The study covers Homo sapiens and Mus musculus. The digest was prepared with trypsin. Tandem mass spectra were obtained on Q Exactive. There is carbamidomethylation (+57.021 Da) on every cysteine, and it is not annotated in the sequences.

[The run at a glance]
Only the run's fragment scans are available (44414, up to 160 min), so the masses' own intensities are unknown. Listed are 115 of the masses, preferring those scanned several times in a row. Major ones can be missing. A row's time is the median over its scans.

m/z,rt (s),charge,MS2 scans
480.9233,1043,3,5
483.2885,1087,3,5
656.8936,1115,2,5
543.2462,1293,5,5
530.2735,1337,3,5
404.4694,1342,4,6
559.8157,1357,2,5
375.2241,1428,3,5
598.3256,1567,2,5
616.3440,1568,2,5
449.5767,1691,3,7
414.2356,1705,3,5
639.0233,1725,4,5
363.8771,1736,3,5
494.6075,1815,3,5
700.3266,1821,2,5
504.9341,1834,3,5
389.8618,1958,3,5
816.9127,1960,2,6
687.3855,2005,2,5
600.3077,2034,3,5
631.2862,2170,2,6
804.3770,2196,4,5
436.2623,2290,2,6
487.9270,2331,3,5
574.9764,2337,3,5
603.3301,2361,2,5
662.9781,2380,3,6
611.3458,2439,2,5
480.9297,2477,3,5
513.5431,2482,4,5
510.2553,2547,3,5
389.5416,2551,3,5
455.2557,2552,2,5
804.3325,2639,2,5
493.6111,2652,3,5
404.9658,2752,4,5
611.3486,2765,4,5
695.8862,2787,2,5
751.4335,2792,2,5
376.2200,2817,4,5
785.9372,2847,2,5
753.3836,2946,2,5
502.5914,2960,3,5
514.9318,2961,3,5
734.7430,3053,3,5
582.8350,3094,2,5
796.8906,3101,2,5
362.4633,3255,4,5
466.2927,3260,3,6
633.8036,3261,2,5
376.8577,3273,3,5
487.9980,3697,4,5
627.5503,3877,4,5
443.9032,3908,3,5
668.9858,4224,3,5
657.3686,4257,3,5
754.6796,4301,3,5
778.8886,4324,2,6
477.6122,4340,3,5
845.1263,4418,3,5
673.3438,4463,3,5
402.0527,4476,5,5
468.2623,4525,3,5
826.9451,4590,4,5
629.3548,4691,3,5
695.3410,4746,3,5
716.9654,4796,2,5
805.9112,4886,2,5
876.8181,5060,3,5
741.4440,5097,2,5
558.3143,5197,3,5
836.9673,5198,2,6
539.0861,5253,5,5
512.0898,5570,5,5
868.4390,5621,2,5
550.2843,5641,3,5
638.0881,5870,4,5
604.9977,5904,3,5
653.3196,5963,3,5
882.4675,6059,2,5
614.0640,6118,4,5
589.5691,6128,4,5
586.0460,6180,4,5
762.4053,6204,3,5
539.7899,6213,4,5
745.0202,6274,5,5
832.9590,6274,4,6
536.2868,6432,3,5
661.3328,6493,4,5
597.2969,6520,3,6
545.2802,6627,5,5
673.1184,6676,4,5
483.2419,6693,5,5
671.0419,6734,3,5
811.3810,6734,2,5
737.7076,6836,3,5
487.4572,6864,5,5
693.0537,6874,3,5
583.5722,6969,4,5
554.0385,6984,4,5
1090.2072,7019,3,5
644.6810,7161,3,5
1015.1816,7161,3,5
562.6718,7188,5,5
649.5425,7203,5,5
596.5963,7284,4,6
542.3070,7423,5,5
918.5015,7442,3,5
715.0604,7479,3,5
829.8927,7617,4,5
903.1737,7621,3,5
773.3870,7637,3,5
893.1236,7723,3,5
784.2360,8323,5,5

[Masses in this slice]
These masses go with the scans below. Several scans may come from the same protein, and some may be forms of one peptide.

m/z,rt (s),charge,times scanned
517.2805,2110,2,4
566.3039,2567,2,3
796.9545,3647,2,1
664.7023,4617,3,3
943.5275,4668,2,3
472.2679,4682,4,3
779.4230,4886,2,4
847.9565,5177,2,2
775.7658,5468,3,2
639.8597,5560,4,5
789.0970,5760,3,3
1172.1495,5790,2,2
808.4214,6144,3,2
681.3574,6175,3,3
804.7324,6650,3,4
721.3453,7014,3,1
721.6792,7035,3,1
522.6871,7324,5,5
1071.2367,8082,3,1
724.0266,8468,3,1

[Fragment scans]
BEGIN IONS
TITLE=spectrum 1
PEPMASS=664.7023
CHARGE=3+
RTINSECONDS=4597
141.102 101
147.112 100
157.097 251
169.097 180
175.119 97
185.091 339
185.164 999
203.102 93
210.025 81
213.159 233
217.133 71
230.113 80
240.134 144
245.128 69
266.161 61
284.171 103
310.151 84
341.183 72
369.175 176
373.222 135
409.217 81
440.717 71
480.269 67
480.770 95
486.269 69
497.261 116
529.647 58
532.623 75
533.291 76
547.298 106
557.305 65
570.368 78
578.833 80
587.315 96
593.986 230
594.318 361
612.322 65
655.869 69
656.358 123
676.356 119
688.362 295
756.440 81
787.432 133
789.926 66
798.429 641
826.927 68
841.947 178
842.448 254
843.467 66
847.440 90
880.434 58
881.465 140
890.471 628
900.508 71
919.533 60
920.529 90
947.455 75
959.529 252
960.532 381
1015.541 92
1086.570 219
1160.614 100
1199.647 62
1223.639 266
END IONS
Likeliest peptide: VIPSPFKHADIVTTTTHK - 0.99
What each peak is: 147.112 = y(1), 284.171 = y(2), 486.269 = y(4), 587.315 = y(5), 688.362 = y(6), 787.432 = y(7), 900.508 = y(8), 1015.541 = y(9), 1086.570 = y(10), 1223.639 = y(11), 612.322 = y(11)++, 798.429 = y(14)++, 841.947 = y(15)++, 890.471 = y(16)++, 593.986 = y(16)+++, 213.159 = b(2), 266.161 = y(2)-H2O, 789.926 = y(14)-NH3++, 881.465 = y(16)-H2O++, 960.532 = b(9)-NH3, 480.269 = b(9)-H2O++, 480.770 = b(9)-NH3++, 185.164 = a(2), 157.097 = internal PS-CO, 185.091 = internal PS, 203.102 = internal TT, 217.133 = internal PF-CO, 245.128 = internal PF, 373.222 = internal PFK, 557.305 = internal PSPFK, 594.318 = y(16)+++ M+1, 842.448 = y(15)++ M+1

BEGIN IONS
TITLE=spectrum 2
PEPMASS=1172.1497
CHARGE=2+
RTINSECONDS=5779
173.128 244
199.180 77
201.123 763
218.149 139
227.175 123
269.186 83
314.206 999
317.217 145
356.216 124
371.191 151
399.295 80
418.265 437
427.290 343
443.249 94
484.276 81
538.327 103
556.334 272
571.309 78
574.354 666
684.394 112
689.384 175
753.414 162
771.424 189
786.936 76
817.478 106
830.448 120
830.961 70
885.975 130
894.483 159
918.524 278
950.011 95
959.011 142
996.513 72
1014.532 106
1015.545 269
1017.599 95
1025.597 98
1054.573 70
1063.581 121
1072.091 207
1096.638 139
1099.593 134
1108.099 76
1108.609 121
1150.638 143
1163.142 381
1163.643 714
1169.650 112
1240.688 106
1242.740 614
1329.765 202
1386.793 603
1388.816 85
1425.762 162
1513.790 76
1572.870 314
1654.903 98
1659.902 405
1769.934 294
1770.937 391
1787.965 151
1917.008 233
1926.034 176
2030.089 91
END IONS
Likeliest peptide: TVIIEQSWGSPKVTKDGVTVAK - 0.99
What each peak is: 218.149 = y(2), 317.217 = y(3), 418.265 = y(4), 574.354 = y(6), 689.384 = y(7), 817.478 = y(8), 918.524 = y(9), 1017.599 = y(10), 1242.740 = y(12), 1329.765 = y(13), 1386.793 = y(14), 1572.870 = y(15), 786.936 = y(15)++, 1659.902 = y(16), 830.448 = y(16)++, 1787.965 = y(17), 894.483 = y(17)++, 1917.008 = y(18), 959.011 = y(18)++, 2030.089 = y(19), 1015.545 = y(19)++, 1072.091 = y(20)++, 201.123 = b(2), 314.206 = b(3), 427.290 = b(4), 556.334 = b(5), 684.394 = b(6), 771.424 = b(7), 1014.532 = b(9), 1425.762 = b(13), 1654.903 = b(15), 1769.934 = b(16), 1926.034 = b(18), 1063.581 = b(20)++, 1770.937 = y(17)-NH3, 885.975 = y(17)-NH3++, 950.011 = y(18)-H2O++, 538.327 = b(5)-H2O, 753.414 = b(7)-H2O, 996.513 = b(9)-H2O, 1054.573 = b(20)-H2O++, 173.128 = a(2), 399.295 = a(4), 1163.142 = p-H2O++, 1163.643 = p-NH3++, 199.180 = internal II-CO, 227.175 = internal II, 356.216 = internal IIE, 371.191 = internal IEQ, 484.276 = internal IIEQ

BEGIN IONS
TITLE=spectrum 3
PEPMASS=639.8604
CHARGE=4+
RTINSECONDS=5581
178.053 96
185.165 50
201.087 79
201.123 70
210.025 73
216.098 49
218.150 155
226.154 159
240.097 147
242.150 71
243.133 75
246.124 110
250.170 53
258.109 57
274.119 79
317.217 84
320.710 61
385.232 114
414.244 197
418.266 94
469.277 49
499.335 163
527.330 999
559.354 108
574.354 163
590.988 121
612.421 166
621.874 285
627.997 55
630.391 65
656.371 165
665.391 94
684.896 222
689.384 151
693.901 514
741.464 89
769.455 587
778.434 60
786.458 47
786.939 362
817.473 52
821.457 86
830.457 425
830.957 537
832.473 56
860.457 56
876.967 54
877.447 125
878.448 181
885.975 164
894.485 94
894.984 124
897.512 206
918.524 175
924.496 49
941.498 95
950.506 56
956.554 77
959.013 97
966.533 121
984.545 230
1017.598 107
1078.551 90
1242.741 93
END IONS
Relative to scan 2, this peptide measures about 213.13 Da heavier. The peaks in common include that scan's y(8), y(9), y(10), y(12), y(15)++, y(16)++, y(17)++ and y(18)++. Moved by the same mass: scan 2's b(2) to 414.244 (b(4) here), b(3) to 527.330 (b(5) here), b(5) to 769.455 (b(7) here), b(6) to 897.512 (b(8) here), b(7) to 984.545 (b(9) here).
Likeliest peptide: GRTVIIEQSWGSPKVTKDGVTVAK - 0.99
What each peak is: 218.150 = y(2), 317.217 = y(3), 418.266 = y(4), 574.354 = y(6), 689.384 = y(7), 817.473 = y(8), 918.524 = y(9), 1017.598 = y(10), 1242.741 = y(12), 621.874 = y(12)++, 665.391 = y(13)++, 693.901 = y(14)++, 786.939 = y(15)++, 830.457 = y(16)++, 894.485 = y(17)++, 959.013 = y(18)++, 414.244 = b(4), 527.330 = b(5), 320.710 = b(6)++, 769.455 = b(7), 385.232 = b(7)++, 897.512 = b(8), 984.545 = b(9), 201.123 = y(2)-NH3, 684.896 = y(14)-H2O++, 778.434 = y(15)-NH3++, 821.457 = y(16)-H2O++, 885.975 = y(17)-NH3++, 966.533 = b(9)-H2O, 499.335 = a(5), 741.464 = a(7), 956.554 = a(9), 216.098 = internal QS, 226.154 = internal PK, 240.097 = internal EQ-H2O, 243.133 = internal IE, 246.124 = internal SW-CO, 258.109 = internal EQ, 274.119 = internal SW, 830.957 = y(16)++ M+1, 894.984 = y(17)++ M+1

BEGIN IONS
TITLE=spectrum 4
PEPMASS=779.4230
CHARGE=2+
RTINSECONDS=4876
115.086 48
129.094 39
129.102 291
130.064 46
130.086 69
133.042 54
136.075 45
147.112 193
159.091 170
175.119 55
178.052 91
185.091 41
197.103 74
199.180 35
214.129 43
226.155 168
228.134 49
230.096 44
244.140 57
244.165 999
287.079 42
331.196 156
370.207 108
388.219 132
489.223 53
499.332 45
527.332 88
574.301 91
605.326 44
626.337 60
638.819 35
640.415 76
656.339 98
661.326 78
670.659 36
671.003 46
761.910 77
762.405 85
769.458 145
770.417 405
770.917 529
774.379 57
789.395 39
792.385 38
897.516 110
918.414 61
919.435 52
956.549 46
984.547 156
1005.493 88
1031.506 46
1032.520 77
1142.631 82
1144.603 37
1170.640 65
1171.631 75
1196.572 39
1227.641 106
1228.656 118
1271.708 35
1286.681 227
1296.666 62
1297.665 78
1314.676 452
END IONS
Against scan 3, this peptide measures about 998.58 Da lighter. The peaks in common include that scan's b(5), b(7), b(8) and b(9). Shifted by that mass: scan 3's y(12) to 244.165 (y(2) here).
Likeliest peptide: GRTVIIEQSWGSPK - 0.99
What each peak is: 147.112 = y(1), 244.165 = y(2), 331.196 = y(3), 388.219 = y(4), 574.301 = y(5), 661.326 = y(6), 789.395 = y(7), 918.414 = y(8), 1031.506 = y(9), 1144.603 = y(10), 214.129 = b(2), 527.332 = b(5), 640.415 = b(6), 769.458 = b(7), 897.516 = b(8), 984.547 = b(9), 1170.640 = b(10), 1227.641 = b(11), 1314.676 = b(12), 129.102 = y(1)-H2O, 130.086 = y(1)-NH3, 226.155 = y(2)-H2O, 370.207 = y(4)-H2O, 197.103 = b(2)-NH3, 605.326 = b(11)-H2O++, 1296.666 = b(12)-H2O, 1297.665 = b(12)-NH3, 499.332 = a(5), 956.549 = a(9), 1142.631 = a(10), 1286.681 = a(12), 770.417 = p-H2O++, 770.917 = p-NH3++, 185.091 = internal SP, 159.091 = imm. W

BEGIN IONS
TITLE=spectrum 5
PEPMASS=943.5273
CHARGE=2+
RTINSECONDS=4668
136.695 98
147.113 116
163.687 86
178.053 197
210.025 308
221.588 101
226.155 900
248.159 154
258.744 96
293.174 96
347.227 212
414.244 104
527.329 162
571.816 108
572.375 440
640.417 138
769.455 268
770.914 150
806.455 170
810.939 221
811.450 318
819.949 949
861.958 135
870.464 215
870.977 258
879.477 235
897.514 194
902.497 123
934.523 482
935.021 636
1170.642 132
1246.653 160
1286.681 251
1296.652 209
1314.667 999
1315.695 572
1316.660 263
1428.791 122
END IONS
Compared with scan 4, the neutral mass is about 328.21 Da heavier. The peaks in common include scan 4's b(5), b(6), b(7), b(8), b(10), b(12) and y(1). Moved by the same mass: that scan's y(2) to 572.375 (y(5) here), y(5) to 902.497 (y(8) here).
Likeliest peptide: GRTVIIEQSWGSPKVTK - 0.99
What each peak is: 147.113 = y(1), 248.159 = y(2), 347.227 = y(3), 572.375 = y(5), 902.497 = y(8), 1246.653 = y(11), 414.244 = b(4), 527.329 = b(5), 640.417 = b(6), 769.455 = b(7), 897.514 = b(8), 1170.642 = b(10), 1314.667 = b(12), 819.949 = b(15)++, 870.464 = b(16)++, 1296.652 = b(12)-H2O, 810.939 = b(15)-H2O++, 811.450 = b(15)-NH3++, 861.958 = b(16)-NH3++, 1286.681 = a(12), 934.523 = p-H2O++, 935.021 = p-NH3++, 226.155 = internal PK

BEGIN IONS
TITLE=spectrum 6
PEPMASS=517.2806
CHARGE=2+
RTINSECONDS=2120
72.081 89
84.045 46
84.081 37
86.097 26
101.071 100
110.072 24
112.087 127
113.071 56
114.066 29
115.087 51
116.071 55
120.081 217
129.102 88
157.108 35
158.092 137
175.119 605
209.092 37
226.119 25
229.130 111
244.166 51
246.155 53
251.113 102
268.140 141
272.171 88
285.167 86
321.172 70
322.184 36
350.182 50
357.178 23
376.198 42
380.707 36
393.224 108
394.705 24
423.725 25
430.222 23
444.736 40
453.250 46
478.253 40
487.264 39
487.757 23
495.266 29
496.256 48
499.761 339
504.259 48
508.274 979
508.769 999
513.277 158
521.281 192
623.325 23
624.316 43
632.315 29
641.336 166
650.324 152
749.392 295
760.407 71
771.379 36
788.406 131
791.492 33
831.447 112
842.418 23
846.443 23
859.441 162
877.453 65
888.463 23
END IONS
Likeliest peptide: QRVEQFAR - 0.99
What each peak is: 175.119 = y(1), 246.155 = y(2), 393.224 = y(3), 521.281 = y(4), 650.324 = y(5), 749.392 = y(6), 453.250 = y(7)++, 285.167 = b(2), 513.277 = b(4), 641.336 = b(5), 321.172 = b(5)++, 788.406 = b(6), 394.705 = b(6)++, 859.441 = b(7), 430.222 = b(7)++, 157.108 = y(1)-H2O, 158.092 = y(1)-NH3, 229.130 = y(2)-NH3, 376.198 = y(3)-NH3, 504.259 = y(4)-NH3, 632.315 = y(5)-H2O, 888.463 = y(7)-NH3, 444.736 = y(7)-NH3++, 268.140 = b(2)-NH3, 495.266 = b(4)-H2O, 623.325 = b(5)-H2O, 771.379 = b(6)-NH3, 842.418 = b(7)-NH3, 101.071 = a(1), 760.407 = a(6), 831.447 = a(7), 508.274 = p-H2O++, 508.769 = p-NH3++, 357.178 = internal VEQ, 72.081 = imm. V, 84.045 = imm. E-H2O, 112.087 = imm. R-NH3, 120.081 = imm. F

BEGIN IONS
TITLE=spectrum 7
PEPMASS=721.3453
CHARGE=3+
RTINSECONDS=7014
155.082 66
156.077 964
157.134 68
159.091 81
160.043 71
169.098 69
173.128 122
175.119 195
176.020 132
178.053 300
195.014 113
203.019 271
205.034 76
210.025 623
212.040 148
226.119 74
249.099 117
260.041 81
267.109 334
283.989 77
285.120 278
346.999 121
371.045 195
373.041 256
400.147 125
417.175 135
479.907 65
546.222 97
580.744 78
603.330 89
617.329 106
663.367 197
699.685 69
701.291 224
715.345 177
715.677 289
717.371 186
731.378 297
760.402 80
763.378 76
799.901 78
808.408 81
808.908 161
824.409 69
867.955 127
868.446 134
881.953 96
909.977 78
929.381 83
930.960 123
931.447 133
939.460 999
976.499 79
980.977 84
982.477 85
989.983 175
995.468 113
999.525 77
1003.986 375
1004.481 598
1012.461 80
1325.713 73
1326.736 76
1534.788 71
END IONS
Likeliest peptide: QRVEQFARAFPMPGFDEH - 0.90
What each peak is: 156.077 = y(1), 285.120 = y(2), 400.147 = y(3), 701.291 = y(6), 929.381 = y(8), 617.329 = b(10)++, 731.378 = b(12)++, 808.408 = b(14)++, 881.953 = b(15)++, 939.460 = b(16)++, 1003.986 = b(17)++, 267.109 = y(2)-H2O, 799.901 = b(14)-NH3++, 930.960 = b(16)-NH3++, 995.468 = b(17)-NH3++, 715.345 = p-H2O+++, 715.677 = p-NH3+++, 155.082 = internal PG, 417.175 = internal PGFD, 546.222 = internal PGFDE, 1004.481 = b(17)++ M+1

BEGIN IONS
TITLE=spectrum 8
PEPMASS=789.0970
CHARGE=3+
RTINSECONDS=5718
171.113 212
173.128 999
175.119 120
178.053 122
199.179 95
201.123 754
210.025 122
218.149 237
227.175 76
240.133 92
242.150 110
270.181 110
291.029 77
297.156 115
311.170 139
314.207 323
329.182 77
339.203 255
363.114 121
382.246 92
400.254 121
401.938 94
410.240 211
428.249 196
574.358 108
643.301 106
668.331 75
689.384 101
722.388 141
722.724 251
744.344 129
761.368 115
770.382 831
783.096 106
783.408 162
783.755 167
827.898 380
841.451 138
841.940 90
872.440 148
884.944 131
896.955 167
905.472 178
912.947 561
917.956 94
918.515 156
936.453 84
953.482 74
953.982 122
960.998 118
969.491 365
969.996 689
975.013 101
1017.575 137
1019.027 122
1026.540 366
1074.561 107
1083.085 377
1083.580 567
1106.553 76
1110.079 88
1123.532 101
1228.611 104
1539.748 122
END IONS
Likeliest peptide: unidentified

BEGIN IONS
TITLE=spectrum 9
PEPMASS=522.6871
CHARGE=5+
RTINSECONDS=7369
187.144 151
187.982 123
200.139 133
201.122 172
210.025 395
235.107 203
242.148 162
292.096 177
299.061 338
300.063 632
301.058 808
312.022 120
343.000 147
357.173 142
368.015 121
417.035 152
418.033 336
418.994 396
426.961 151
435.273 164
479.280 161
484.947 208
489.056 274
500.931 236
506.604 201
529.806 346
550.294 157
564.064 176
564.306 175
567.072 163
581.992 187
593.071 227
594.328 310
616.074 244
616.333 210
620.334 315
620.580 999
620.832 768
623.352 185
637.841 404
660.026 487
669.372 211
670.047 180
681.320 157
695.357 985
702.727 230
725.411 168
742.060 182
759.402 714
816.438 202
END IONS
Likeliest peptide: LQDFKSFLLKDSETSQRLANLR - 0.99
What each peak is: 479.280 = y(8)++, 529.806 = y(9)++, 594.328 = y(10)++, 637.841 = y(11)++, 695.357 = y(12)++, 759.402 = y(13)++, 506.604 = y(13)+++, 581.992 = y(15)+++, 660.026 = y(17)+++, 702.727 = y(18)+++, 242.148 = b(2), 357.173 = b(3)

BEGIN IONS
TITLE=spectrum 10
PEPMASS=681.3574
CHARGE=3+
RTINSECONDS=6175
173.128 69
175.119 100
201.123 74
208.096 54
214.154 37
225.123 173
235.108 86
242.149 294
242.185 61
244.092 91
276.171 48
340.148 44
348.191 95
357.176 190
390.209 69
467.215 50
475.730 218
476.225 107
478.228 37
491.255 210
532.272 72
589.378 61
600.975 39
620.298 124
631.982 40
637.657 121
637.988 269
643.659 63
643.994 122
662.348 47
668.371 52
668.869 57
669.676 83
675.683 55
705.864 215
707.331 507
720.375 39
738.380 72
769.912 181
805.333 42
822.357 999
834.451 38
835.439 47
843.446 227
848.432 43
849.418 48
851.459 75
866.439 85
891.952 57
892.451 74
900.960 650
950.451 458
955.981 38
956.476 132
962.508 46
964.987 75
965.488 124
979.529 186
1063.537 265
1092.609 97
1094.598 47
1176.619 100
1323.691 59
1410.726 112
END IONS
Against scan 9, this peptide measures about 567.35 Da lighter. The peaks in common include scan 9's b(2) and b(3). Shifted by that mass, divided by the ion's charge: that scan's y(13)++ to 475.730 (y(8)++ here).
Likeliest peptide: LQDFKSFLLKDSETSQR - 0.99
What each peak is: 175.119 = y(1), 390.209 = y(3), 491.255 = y(4), 620.298 = y(5), 707.331 = y(6), 822.357 = y(7), 950.451 = y(8), 475.730 = y(8)++, 1063.537 = y(9), 532.272 = y(9)++, 1176.619 = y(10), 1323.691 = y(11), 662.348 = y(11)++, 1410.726 = y(12), 705.864 = y(12)++, 769.912 = y(13)++, 843.446 = y(14)++, 900.960 = y(15)++, 600.975 = y(15)+++, 964.987 = y(16)++, 643.659 = y(16)+++, 242.149 = b(2), 357.176 = b(3), 866.439 = b(7), 979.529 = b(8), 1092.609 = b(9), 668.371 = b(11)++, 805.333 = y(7)-NH3, 467.215 = y(8)-NH3++, 891.952 = y(15)-H2O++, 892.451 = y(15)-NH3++, 955.981 = y(16)-H2O++, 956.476 = y(16)-NH3++, 225.123 = b(2)-NH3, 340.148 = b(3)-NH3, 848.432 = b(7)-H2O, 849.418 = b(7)-NH3, 214.154 = a(2), 675.683 = p-NH3+++, 235.108 = internal SF, 242.185 = internal LK, 244.092 = internal QD, 276.171 = internal FK, 348.191 = internal SFL, 478.228 = internal DFKS, 643.994 = y(16)+++ M+1, 668.869 = b(11)++ M+1, 965.488 = y(16)++ M+1

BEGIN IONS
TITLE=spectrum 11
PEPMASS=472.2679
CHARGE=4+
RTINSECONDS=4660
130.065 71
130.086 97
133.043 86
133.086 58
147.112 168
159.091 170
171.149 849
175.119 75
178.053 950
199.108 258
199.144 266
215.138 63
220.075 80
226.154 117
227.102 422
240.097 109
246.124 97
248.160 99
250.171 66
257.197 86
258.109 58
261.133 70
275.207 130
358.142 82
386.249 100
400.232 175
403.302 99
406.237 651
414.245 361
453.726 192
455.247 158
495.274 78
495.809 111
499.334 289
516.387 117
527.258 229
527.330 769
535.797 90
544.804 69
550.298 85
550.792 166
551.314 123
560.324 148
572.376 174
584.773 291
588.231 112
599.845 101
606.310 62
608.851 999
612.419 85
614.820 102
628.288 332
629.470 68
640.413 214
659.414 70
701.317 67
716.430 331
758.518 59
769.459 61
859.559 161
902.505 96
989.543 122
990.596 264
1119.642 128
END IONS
Same neutral mass as scan 5, in a different charge state and at about the same time. Recurring here: that scan's b(4), b(5), b(6), b(7), y(1), y(2), y(5) and y(8).
Likeliest peptide: GRTVIIEQSWGSPKVTK - 0.99
What each peak is: 147.112 = y(1), 248.160 = y(2), 572.376 = y(5), 659.414 = y(6), 716.430 = y(7), 902.505 = y(8), 989.543 = y(9), 495.274 = y(9)++, 414.245 = b(4), 527.330 = b(5), 640.413 = b(6), 769.459 = b(7), 130.086 = y(1)-NH3, 550.298 = y(10)-H2O++, 550.792 = y(10)-NH3++, 614.820 = y(11)-H2O++, 386.249 = a(4), 499.334 = a(5), 612.419 = a(6), 159.091 = imm. W

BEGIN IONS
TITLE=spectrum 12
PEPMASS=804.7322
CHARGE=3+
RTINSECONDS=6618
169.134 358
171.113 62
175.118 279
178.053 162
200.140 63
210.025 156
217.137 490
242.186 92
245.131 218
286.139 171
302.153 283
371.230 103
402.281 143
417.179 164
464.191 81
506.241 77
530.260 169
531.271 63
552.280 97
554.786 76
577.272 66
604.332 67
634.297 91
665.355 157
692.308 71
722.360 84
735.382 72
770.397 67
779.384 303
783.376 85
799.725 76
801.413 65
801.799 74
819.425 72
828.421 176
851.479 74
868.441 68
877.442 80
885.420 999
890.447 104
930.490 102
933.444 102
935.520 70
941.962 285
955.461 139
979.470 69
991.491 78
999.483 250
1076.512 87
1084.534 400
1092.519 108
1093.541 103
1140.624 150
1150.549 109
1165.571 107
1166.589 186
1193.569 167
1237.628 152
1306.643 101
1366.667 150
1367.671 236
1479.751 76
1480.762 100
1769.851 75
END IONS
Likeliest peptide: IMGLDLPDGGHLTHGYMSDVKR - 0.99
What each peak is: 175.118 = y(1), 402.281 = y(3), 604.332 = y(5), 735.382 = y(6), 955.461 = y(8), 1092.519 = y(9), 1193.569 = y(10), 1306.643 = y(11), 722.360 = y(12)++, 779.384 = y(14)++, 1769.851 = y(16), 885.420 = y(16)++, 941.962 = y(17)++, 999.483 = y(18)++, 1084.534 = y(20)++, 245.131 = b(2), 302.153 = b(3), 530.260 = b(5), 933.444 = y(17)-NH3++, 217.137 = a(2), 171.113 = internal GL, 286.139 = internal GLD, 417.179 = internal MGLD, 464.191 = internal PDGGH, 577.272 = internal PDGGHL

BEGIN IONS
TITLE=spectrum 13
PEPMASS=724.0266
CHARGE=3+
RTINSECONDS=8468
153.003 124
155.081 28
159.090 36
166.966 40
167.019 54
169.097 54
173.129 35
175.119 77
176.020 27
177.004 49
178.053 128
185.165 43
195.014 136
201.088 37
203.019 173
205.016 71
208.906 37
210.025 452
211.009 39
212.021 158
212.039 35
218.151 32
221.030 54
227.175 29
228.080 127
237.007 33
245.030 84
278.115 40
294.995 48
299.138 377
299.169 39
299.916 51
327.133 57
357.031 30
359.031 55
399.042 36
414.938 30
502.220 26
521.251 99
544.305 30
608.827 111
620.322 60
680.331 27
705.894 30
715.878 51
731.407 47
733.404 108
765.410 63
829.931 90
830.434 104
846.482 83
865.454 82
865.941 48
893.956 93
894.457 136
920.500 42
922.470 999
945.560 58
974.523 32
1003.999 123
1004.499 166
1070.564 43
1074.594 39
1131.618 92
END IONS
Likeliest peptide: YYGGAEVVDEIELLCQRR - 0.99
What each peak is: 175.119 = y(1), 974.523 = y(7), 544.305 = y(8)++, 608.827 = y(9)++, 715.878 = y(11)++, 765.410 = y(12)++, 829.931 = y(13)++, 865.454 = y(14)++, 893.956 = y(15)++, 922.470 = y(16)++, 1003.999 = y(17)++, 327.133 = b(2), 1070.564 = y(8)-NH3, 299.138 = a(2), 278.115 = internal YGG, 830.434 = y(13)++ M+1, 894.457 = y(15)++ M+1, 1004.499 = y(17)++ M+1

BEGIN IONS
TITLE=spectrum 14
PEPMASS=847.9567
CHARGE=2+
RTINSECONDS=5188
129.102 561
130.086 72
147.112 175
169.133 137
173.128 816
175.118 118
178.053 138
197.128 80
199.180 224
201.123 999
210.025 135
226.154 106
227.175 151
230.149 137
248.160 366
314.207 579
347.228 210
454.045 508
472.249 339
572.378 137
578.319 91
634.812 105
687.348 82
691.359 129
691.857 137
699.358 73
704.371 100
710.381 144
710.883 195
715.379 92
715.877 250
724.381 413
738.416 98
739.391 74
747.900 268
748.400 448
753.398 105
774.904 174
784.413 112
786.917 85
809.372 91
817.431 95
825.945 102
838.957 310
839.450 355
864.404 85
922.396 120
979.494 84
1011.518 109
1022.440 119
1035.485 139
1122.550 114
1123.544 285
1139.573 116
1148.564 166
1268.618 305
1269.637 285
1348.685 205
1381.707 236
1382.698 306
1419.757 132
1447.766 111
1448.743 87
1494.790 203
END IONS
Against scan 5, the neutral mass is about 191.14 Da lighter. Recurring here: scan 5's y(1), y(2), y(3) and y(5). Moved by the same mass, divided by the ion's charge: that scan's b(7) to 578.319 (b(5) here), b(10) to 979.494 (b(8) here), b(12) to 1123.544 (b(10) here), b(15)++ to 724.381 (b(13)++ here), b(16)++ to 774.904 (b(14)++ here).
Likeliest peptide: TVIIEQSWGSPKVTK + a sodium ion in place of a proton (+21.982 Da) (site open) - 0.90
What each peak is: 147.112 = y(1), 248.160 = y(2), 347.228 = y(3), 572.378 = y(5), 1268.618 = y(11), 634.812 = y(11)++, 1381.707 = y(12), 691.359 = y(12)++, 1494.790 = y(13), 747.900 = y(13)++, 201.123 = b(2), 314.207 = b(3), 578.319 = b(5), 979.494 = b(8), 1123.544 = b(10), 1348.685 = b(12), 1447.766 = b(13), 724.381 = b(13)++, 774.904 = b(14)++, 129.102 = y(1)-H2O, 130.086 = y(1)-NH3, 230.149 = y(2)-H2O, 739.391 = y(13)-NH3++, 715.379 = b(13)-H2O++, 715.877 = b(13)-NH3++, 173.128 = a(2), 1419.757 = a(13), 838.957 = p-H2O++, 839.450 = p-NH3++, 199.180 = internal II-CO, 226.154 = internal PK, 227.175 = internal II, 691.857 = y(12)++ M+1, 748.400 = y(13)++ M+1

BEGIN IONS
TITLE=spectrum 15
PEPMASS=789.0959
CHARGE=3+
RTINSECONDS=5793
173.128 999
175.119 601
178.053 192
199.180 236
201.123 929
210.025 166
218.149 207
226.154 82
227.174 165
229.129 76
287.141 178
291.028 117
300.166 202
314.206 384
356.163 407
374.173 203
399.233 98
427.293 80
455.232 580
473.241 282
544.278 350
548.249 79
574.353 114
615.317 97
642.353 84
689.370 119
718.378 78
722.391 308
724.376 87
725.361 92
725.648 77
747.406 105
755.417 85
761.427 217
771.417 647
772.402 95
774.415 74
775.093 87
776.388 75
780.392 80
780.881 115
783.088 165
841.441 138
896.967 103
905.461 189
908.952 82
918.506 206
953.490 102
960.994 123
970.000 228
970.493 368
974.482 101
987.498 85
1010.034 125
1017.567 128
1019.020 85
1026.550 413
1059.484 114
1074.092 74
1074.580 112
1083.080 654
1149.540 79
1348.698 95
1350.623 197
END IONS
Likeliest peptide: none found

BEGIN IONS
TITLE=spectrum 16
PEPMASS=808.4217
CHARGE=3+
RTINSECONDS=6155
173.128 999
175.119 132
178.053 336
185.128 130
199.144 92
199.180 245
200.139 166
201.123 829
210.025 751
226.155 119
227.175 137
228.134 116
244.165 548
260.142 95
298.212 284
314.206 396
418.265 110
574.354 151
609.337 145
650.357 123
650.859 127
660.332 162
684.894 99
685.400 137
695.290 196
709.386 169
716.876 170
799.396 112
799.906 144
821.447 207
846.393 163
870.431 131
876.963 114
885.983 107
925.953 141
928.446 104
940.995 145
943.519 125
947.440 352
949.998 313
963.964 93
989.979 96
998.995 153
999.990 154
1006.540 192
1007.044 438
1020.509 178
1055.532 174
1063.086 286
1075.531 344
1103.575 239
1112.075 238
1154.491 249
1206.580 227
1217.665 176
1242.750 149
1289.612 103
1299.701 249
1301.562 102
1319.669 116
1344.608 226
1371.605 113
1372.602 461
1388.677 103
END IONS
Against scan 2, the neutral mass is about 79.96 Da heavier. Shared peaks include scan 2's b(2), b(3), y(4), y(6) and y(12). Moved by the same mass, divided by the ion's charge: scan 2's b(20)++ to 1103.575, y(16)++ to 870.431, y(18)++ to 998.995, y(19)++ to 1055.532, y(20)++ to 1112.075.
Likeliest peptide: TVIIEQSWGS(+79.97)PKVTKDGVTVAK - 0.75; alternatively TVIIEQSWGSPKVT(+79.97)KDGVTVAK - 0.10
Localization is not certain.
What each peak is (top candidate): 418.265 = y(4), 574.354 = y(6), 1242.750 = y(12), 870.431 = y(16)++, 998.995 = y(18)++, 1055.532 = y(19)++, 1112.075 = y(20)++, 201.123 = b(2), 314.206 = b(3), 1103.575 = b(20)++, 200.139 = y(2)-H2O, 684.894 = y(14)-H3PO4++, 821.447 = y(16)-H3PO4++, 925.953 = y(17)-NH3++, 949.998 = y(18)-H3PO4++, 989.979 = y(18)-H2O++, 1006.540 = y(19)-H3PO4++, 1063.086 = y(20)-H3PO4++, 1388.677 = b(12)-H2O, 173.128 = a(2), 685.400 = y(14)-H3PO4++ M+1, 1007.044 = y(19)-H3PO4++ M+1

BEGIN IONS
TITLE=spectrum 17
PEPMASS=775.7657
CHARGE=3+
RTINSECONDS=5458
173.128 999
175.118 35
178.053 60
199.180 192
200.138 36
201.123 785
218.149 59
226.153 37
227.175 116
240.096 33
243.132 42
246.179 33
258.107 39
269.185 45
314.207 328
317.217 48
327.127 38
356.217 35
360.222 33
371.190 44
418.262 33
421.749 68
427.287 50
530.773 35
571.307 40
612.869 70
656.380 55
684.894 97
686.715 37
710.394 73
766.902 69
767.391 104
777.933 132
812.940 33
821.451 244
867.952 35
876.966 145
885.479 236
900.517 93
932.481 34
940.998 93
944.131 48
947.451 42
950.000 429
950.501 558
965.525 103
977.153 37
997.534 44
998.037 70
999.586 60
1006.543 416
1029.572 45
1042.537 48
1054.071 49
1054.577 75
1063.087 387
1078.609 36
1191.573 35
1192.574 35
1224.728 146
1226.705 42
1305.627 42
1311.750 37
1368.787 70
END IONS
Relative to scan 2, the neutral mass is about 18.01 Da lighter. The peaks in common include that scan's b(2), b(3), b(4), y(2), y(3) and y(4). Shifted by that mass, divided by the ion's charge: that scan's b(20)++ to 1054.577, y(9) to 900.517, y(10) to 999.586, y(12) to 1224.728, y(13) to 1311.750.
Likeliest peptide: TVIIEQSWGSPKVTKD(-18.01)GVTVAK - 0.55; alternatively TVIIEQSWGSPKVT(-18.01)KDGVTVAK - 0.30
Localization is not certain.
What each peak is (top candidate): 218.149 = y(2), 317.217 = y(3), 418.262 = y(4), 900.517 = y(9), 999.586 = y(10), 1224.728 = y(12), 612.869 = y(12)++, 1311.750 = y(13), 656.380 = y(13)++, 1368.787 = y(14), 684.894 = y(14)++, 777.933 = y(15)++, 821.451 = y(16)++, 885.479 = y(17)++, 950.000 = y(18)++, 1006.543 = y(19)++, 1063.087 = y(20)++, 201.123 = b(2), 314.207 = b(3), 427.287 = b(4), 1054.577 = b(20)++, 200.138 = y(2)-H2O, 812.940 = y(16)-NH3++, 876.966 = y(17)-NH3++, 940.998 = y(18)-H2O++, 997.534 = y(19)-H2O++, 998.037 = y(19)-NH3++, 1054.071 = y(20)-H2O++, 867.952 = b(16)-NH3++, 173.128 = a(2), 199.180 = internal II-CO, 226.153 = internal PK, 227.175 = internal II, 240.096 = internal EQ-H2O, 243.132 = internal IE, 258.107 = internal EQ, 356.217 = internal IIE, 371.190 = internal IEQ, 950.501 = y(18)++ M+1

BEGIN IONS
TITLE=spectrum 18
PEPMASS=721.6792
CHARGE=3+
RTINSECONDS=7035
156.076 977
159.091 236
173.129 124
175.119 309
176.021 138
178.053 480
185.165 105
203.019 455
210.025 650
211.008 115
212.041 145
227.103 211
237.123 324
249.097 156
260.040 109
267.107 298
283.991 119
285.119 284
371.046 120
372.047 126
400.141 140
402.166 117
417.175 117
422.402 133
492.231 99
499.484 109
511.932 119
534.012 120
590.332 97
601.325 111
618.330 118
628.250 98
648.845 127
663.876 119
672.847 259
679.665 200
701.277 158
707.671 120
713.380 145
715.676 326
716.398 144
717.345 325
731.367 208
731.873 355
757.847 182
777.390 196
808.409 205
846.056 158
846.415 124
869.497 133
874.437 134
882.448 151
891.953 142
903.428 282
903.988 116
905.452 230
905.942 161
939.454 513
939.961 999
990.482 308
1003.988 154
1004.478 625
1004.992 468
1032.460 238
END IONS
Likeliest peptide: QRVEQFARAFPMPGFDEH at M+1 - 0.75
What each peak is: 156.076 = y(1), 285.119 = y(2), 400.141 = y(3), 701.277 = y(6), 731.367 = b(12)++, 808.409 = b(14)++, 939.454 = b(16)++, 1003.988 = b(17)++, 267.107 = y(2)-H2O, 715.676 = p-NH3+++, 417.175 = internal PGFD, 731.873 = b(12)++ M+1, 939.961 = b(16)++ M+1

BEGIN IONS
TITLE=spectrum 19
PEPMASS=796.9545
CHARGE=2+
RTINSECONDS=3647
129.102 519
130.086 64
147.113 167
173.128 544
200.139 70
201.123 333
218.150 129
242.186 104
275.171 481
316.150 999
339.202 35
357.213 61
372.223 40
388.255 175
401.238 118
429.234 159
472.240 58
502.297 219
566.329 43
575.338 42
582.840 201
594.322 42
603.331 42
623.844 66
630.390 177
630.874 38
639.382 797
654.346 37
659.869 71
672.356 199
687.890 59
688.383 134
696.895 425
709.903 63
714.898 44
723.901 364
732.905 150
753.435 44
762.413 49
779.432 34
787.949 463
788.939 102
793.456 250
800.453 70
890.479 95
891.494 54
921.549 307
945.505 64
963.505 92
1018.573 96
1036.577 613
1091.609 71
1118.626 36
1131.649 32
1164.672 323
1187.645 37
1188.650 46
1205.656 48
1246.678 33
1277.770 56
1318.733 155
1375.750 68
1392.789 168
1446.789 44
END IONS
Likeliest peptide: SIDLKDKYKNIGAK - 0.99
What each peak is: 147.113 = y(1), 218.150 = y(2), 275.171 = y(3), 388.255 = y(4), 502.297 = y(5), 630.390 = y(6), 793.456 = y(7), 921.549 = y(8), 1036.577 = y(9), 1164.672 = y(10), 582.840 = y(10)++, 639.382 = y(11)++, 1392.789 = y(12), 696.895 = y(12)++, 753.435 = y(13)++, 201.123 = b(2), 316.150 = b(3), 429.234 = b(4), 672.356 = b(6), 800.453 = b(7), 963.505 = b(8), 1091.609 = b(9), 1205.656 = b(10), 603.331 = b(10)++, 1318.733 = b(11), 659.869 = b(11)++, 1375.750 = b(12), 688.383 = b(12)++, 1446.789 = b(13), 723.901 = b(13)++, 129.102 = y(1)-H2O, 130.086 = y(1)-NH3, 200.139 = y(2)-H2O, 1018.573 = y(9)-H2O, 630.874 = y(11)-NH3++, 687.890 = y(12)-H2O++, 654.346 = b(6)-H2O, 945.505 = b(8)-H2O, 1187.645 = b(10)-H2O, 594.322 = b(10)-H2O++, 714.898 = b(13)-H2O++, 173.128 = a(2), 401.238 = a(4), 787.949 = p-H2O++, 242.186 = internal LK, 357.213 = internal DLK, 372.223 = internal KDK, 472.240 = internal DLKD, 1188.650 = b(10)-H2O M+1

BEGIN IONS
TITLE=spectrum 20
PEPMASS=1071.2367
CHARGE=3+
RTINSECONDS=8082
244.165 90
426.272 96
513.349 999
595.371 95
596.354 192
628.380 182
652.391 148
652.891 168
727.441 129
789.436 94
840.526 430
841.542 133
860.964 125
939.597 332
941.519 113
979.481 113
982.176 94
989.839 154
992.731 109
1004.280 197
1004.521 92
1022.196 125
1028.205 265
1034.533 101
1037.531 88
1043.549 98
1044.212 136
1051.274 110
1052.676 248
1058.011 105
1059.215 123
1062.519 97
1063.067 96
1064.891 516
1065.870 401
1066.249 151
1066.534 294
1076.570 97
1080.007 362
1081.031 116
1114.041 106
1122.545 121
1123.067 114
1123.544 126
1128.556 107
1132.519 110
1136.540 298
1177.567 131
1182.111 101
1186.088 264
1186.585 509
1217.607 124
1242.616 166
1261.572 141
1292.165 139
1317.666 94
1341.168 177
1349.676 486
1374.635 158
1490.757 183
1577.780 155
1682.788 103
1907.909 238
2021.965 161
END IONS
Likeliest peptide: AMADALLERGYSLVSGGTDNHLVLVDLRPK at M+1 - 0.90
What each peak is: 244.165 = y(2), 513.349 = y(4), 628.380 = y(5), 727.441 = y(6), 840.526 = y(7), 939.597 = y(8), 1052.676 = y(9), 595.371 = y(10)++, 652.391 = y(11)++, 860.964 = y(16)++, 1490.757 = b(14), 1577.780 = b(15), 1907.909 = b(19), 2021.965 = b(20), 1080.007 = b(21)++, 1136.540 = b(22)++, 1186.088 = b(23)++, 1242.616 = b(24)++, 1292.165 = b(25)++, 1349.676 = b(26)++, 1261.572 = b(12)-NH3, 1177.567 = b(23)-NH3++, 1341.168 = b(26)-NH3++, 1064.891 = p-H2O+++, 652.891 = y(11)++ M+1, 1186.585 = b(23)++ M+1

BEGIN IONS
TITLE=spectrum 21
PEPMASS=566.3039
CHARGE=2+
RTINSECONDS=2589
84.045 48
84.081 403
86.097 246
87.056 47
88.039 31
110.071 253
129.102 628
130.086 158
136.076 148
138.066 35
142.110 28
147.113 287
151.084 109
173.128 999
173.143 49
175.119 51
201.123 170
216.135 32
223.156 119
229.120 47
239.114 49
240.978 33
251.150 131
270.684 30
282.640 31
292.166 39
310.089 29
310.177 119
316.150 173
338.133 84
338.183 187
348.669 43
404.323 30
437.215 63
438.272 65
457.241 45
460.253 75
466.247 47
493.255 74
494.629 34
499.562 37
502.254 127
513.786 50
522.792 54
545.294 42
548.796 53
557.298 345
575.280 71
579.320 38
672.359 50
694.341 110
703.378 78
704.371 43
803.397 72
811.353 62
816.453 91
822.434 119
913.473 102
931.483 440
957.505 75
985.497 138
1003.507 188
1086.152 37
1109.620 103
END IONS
Against scan 19, the neutral mass is about 461.30 Da lighter. The peaks in common include scan 19's b(2), b(3) and y(1). Shifted by that mass, divided by the ion's charge: scan 19's b(13) to 985.497 (b(8) here), b(13)++ to 493.255 (b(8)++ here), y(9) to 575.280 (y(4) here), y(10) to 703.378 (y(5) here), y(12) to 931.483 (y(7) here).
Likeliest peptide: SIDLKDKYK plus a sodium ion in place of a proton (+21.982 Da), site not determined - 0.90
What each peak is: 147.113 = y(1), 310.177 = y(2), 438.272 = y(3), 575.280 = y(4), 703.378 = y(5), 816.453 = y(6), 931.483 = y(7), 466.247 = y(7)++, 522.792 = y(8)++, 201.123 = b(2), 316.150 = b(3), 694.341 = b(6), 822.434 = b(7), 985.497 = b(8), 493.255 = b(8)++, 129.102 = y(1)-H2O, 130.086 = y(1)-NH3, 292.166 = y(2)-H2O, 913.473 = y(7)-H2O, 457.241 = y(7)-H2O++, 513.786 = y(8)-H2O++, 173.128 = a(2), 957.505 = a(8), 557.298 = p-H2O++, 229.120 = internal ID, 84.081 = imm. K-NH3, 86.097 = imm. L/I, 88.039 = imm. D, 136.076 = imm. Y

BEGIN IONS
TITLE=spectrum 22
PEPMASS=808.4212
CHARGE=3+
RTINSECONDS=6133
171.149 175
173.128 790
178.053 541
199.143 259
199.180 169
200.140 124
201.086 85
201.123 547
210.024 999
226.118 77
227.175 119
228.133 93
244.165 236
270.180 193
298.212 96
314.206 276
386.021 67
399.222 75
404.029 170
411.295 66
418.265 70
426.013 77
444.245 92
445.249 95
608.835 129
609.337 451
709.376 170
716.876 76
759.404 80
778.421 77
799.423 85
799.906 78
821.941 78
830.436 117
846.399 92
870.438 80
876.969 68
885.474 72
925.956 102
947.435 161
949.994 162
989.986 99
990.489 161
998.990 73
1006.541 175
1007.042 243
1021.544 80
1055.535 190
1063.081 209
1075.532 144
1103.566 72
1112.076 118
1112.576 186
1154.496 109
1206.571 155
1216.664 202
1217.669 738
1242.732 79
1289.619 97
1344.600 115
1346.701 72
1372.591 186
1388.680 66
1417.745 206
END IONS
Relative to scan 2, this peptide measures about 79.96 Da heavier. Recurring here: that scan's b(2), b(3), y(4) and y(12). Shifted by that mass, divided by the ion's charge: scan 2's b(20)++ to 1103.566, y(16)++ to 870.438, y(18)++ to 998.990, y(19)++ to 1055.535, y(20)++ to 1112.076.
Likeliest peptide: TVIIEQSWGS(+79.97)PKVTKDGVTVAK - 0.65; alternatively TVIIEQS(+79.97)WGSPKVTKDGVTVAK - 0.15; alternatively TVIIEQSWGSPKVT(+79.97)KDGVTVAK - 0.05
Localization is not certain.
What each peak is (top candidate): 418.265 = y(4), 1242.732 = y(12), 870.438 = y(16)++, 998.990 = y(18)++, 1055.535 = y(19)++, 1112.076 = y(20)++, 201.123 = b(2), 314.206 = b(3), 1103.566 = b(20)++, 200.140 = y(2)-H2O, 885.474 = y(17)-H3PO4++, 925.956 = y(17)-NH3++, 949.994 = y(18)-H3PO4++, 989.986 = y(18)-H2O++, 1006.541 = y(19)-H3PO4++, 1063.081 = y(20)-H3PO4++, 173.128 = a(2), 444.245 = internal VTKD, 990.489 = y(18)-H2O++ M+1, 1007.042 = y(19)-H3PO4++ M+1, 1112.576 = y(20)++ M+1

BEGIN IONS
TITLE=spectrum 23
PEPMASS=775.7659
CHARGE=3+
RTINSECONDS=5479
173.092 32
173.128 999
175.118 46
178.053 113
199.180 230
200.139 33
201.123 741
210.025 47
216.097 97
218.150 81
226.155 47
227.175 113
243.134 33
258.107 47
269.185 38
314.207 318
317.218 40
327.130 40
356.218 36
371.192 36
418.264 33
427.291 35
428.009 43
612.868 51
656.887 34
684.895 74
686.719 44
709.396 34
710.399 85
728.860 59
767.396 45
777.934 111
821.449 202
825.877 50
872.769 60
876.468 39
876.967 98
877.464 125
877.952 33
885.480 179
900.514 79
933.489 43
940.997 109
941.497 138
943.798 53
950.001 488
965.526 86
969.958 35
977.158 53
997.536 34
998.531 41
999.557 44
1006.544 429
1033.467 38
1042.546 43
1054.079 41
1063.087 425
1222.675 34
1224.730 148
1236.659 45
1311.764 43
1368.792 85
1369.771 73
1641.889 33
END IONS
Against scan 2, the neutral mass is about 18.01 Da lighter. Recurring here: scan 2's b(2), b(3), b(4), y(2), y(3) and y(4). Moved by the same mass, divided by the ion's charge: that scan's y(9) to 900.514, y(12) to 1224.730, y(13) to 1311.764, y(14) to 1368.792, y(15)++ to 777.934.
Likeliest peptide: TVIIEQSWGSPKVTKD(-18.01)GVTVAK - 0.55; alternatively TVIIEQSWGSPKVT(-18.01)KDGVTVAK - 0.30
Localization is not certain.
What each peak is (top candidate): 218.150 = y(2), 317.218 = y(3), 418.264 = y(4), 900.514 = y(9), 1224.730 = y(12), 612.868 = y(12)++, 1311.764 = y(13), 1368.792 = y(14), 684.895 = y(14)++, 777.934 = y(15)++, 1641.889 = y(16), 821.449 = y(16)++, 885.480 = y(17)++, 950.001 = y(18)++, 1006.544 = y(19)++, 1063.087 = y(20)++, 201.123 = b(2), 314.207 = b(3), 427.291 = b(4), 876.468 = b(16)++, 200.139 = y(2)-H2O, 876.967 = y(17)-NH3++, 940.997 = y(18)-H2O++, 941.497 = y(18)-NH3++, 997.536 = y(19)-H2O++, 1054.079 = y(20)-H2O++, 173.128 = a(2), 199.180 = internal II-CO, 216.097 = internal QS, 226.155 = internal PK, 227.175 = internal II, 243.134 = internal IE, 258.107 = internal EQ, 356.218 = internal IIE, 371.192 = internal IEQ, 877.464 = y(17)-NH3++ M+1

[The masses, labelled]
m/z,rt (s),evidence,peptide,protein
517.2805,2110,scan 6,QRVEQFAR,SHMT2
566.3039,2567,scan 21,"SIDLKDKYK, carrying a sodium ion in place of a proton (+21.982 Da) at an undetermined site",HSPD1
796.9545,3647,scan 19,SIDLKDKYKNIGAK,HSPD1
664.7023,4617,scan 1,VIPSPFKHADIVTTTTHK,SHMT2
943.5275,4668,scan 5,GRTVIIEQSWGSPKVTK,HSPD1
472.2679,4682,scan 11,GRTVIIEQSWGSPKVTK,HSPD1
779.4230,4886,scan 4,GRTVIIEQSWGSPK,HSPD1
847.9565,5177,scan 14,"TVIIEQSWGSPKVTK plus a sodium ion in place of a proton (+21.982 Da), site not determined",HSPD1
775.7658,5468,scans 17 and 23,TVIIEQSWGSPKVTKD(-18.01)GVTVAK (site uncertain),HSPD1
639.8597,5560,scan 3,GRTVIIEQSWGSPKVTKDGVTVAK,HSPD1
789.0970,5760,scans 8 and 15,unlabelled,-
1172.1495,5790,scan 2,TVIIEQSWGSPKVTKDGVTVAK,HSPD1
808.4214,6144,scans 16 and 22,TVIIEQSWGS(+79.97)PKVTKDGVTVAK (site uncertain),HSPD1
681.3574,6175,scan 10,LQDFKSFLLKDSETSQR,SHMT2
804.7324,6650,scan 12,IMGLDLPDGGHLTHGYMSDVKR,SHMT2
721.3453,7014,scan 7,QRVEQFARAFPMPGFDEH,SHMT2
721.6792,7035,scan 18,QRVEQFARAFPMPGFDEH at M+1 (uncertain),"SHMT2, if the peptide is right"
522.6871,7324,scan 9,LQDFKSFLLKDSETSQRLANLR,SHMT2
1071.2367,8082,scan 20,AMADALLERGYSLVSGGTDNHLVLVDLRPK at M+1,SHMT2
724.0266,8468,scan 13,YYGGAEVVDEIELLCQRR,SHMT2

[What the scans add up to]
- Scans 1, 6, 7, 9, 10, 12, 13 and 20: 8 peptides of Serine hydroxymethyltransferase, mitochondrial (SHMT2, P34897). These scans cover residues 105-122, 161-182, 263-280, 360-389 and 465-504 of its 504 residues. Scan 18 may belong here too.
- Scans 2, 3, 4, 5, 11, 14, 16, 17, 19, 21, 22 and 23: 7 peptides of 60 kDa heat shock protein, mitochondrial (HSPD1, P10809). These scans cover residues 59-96 of its 573 residues.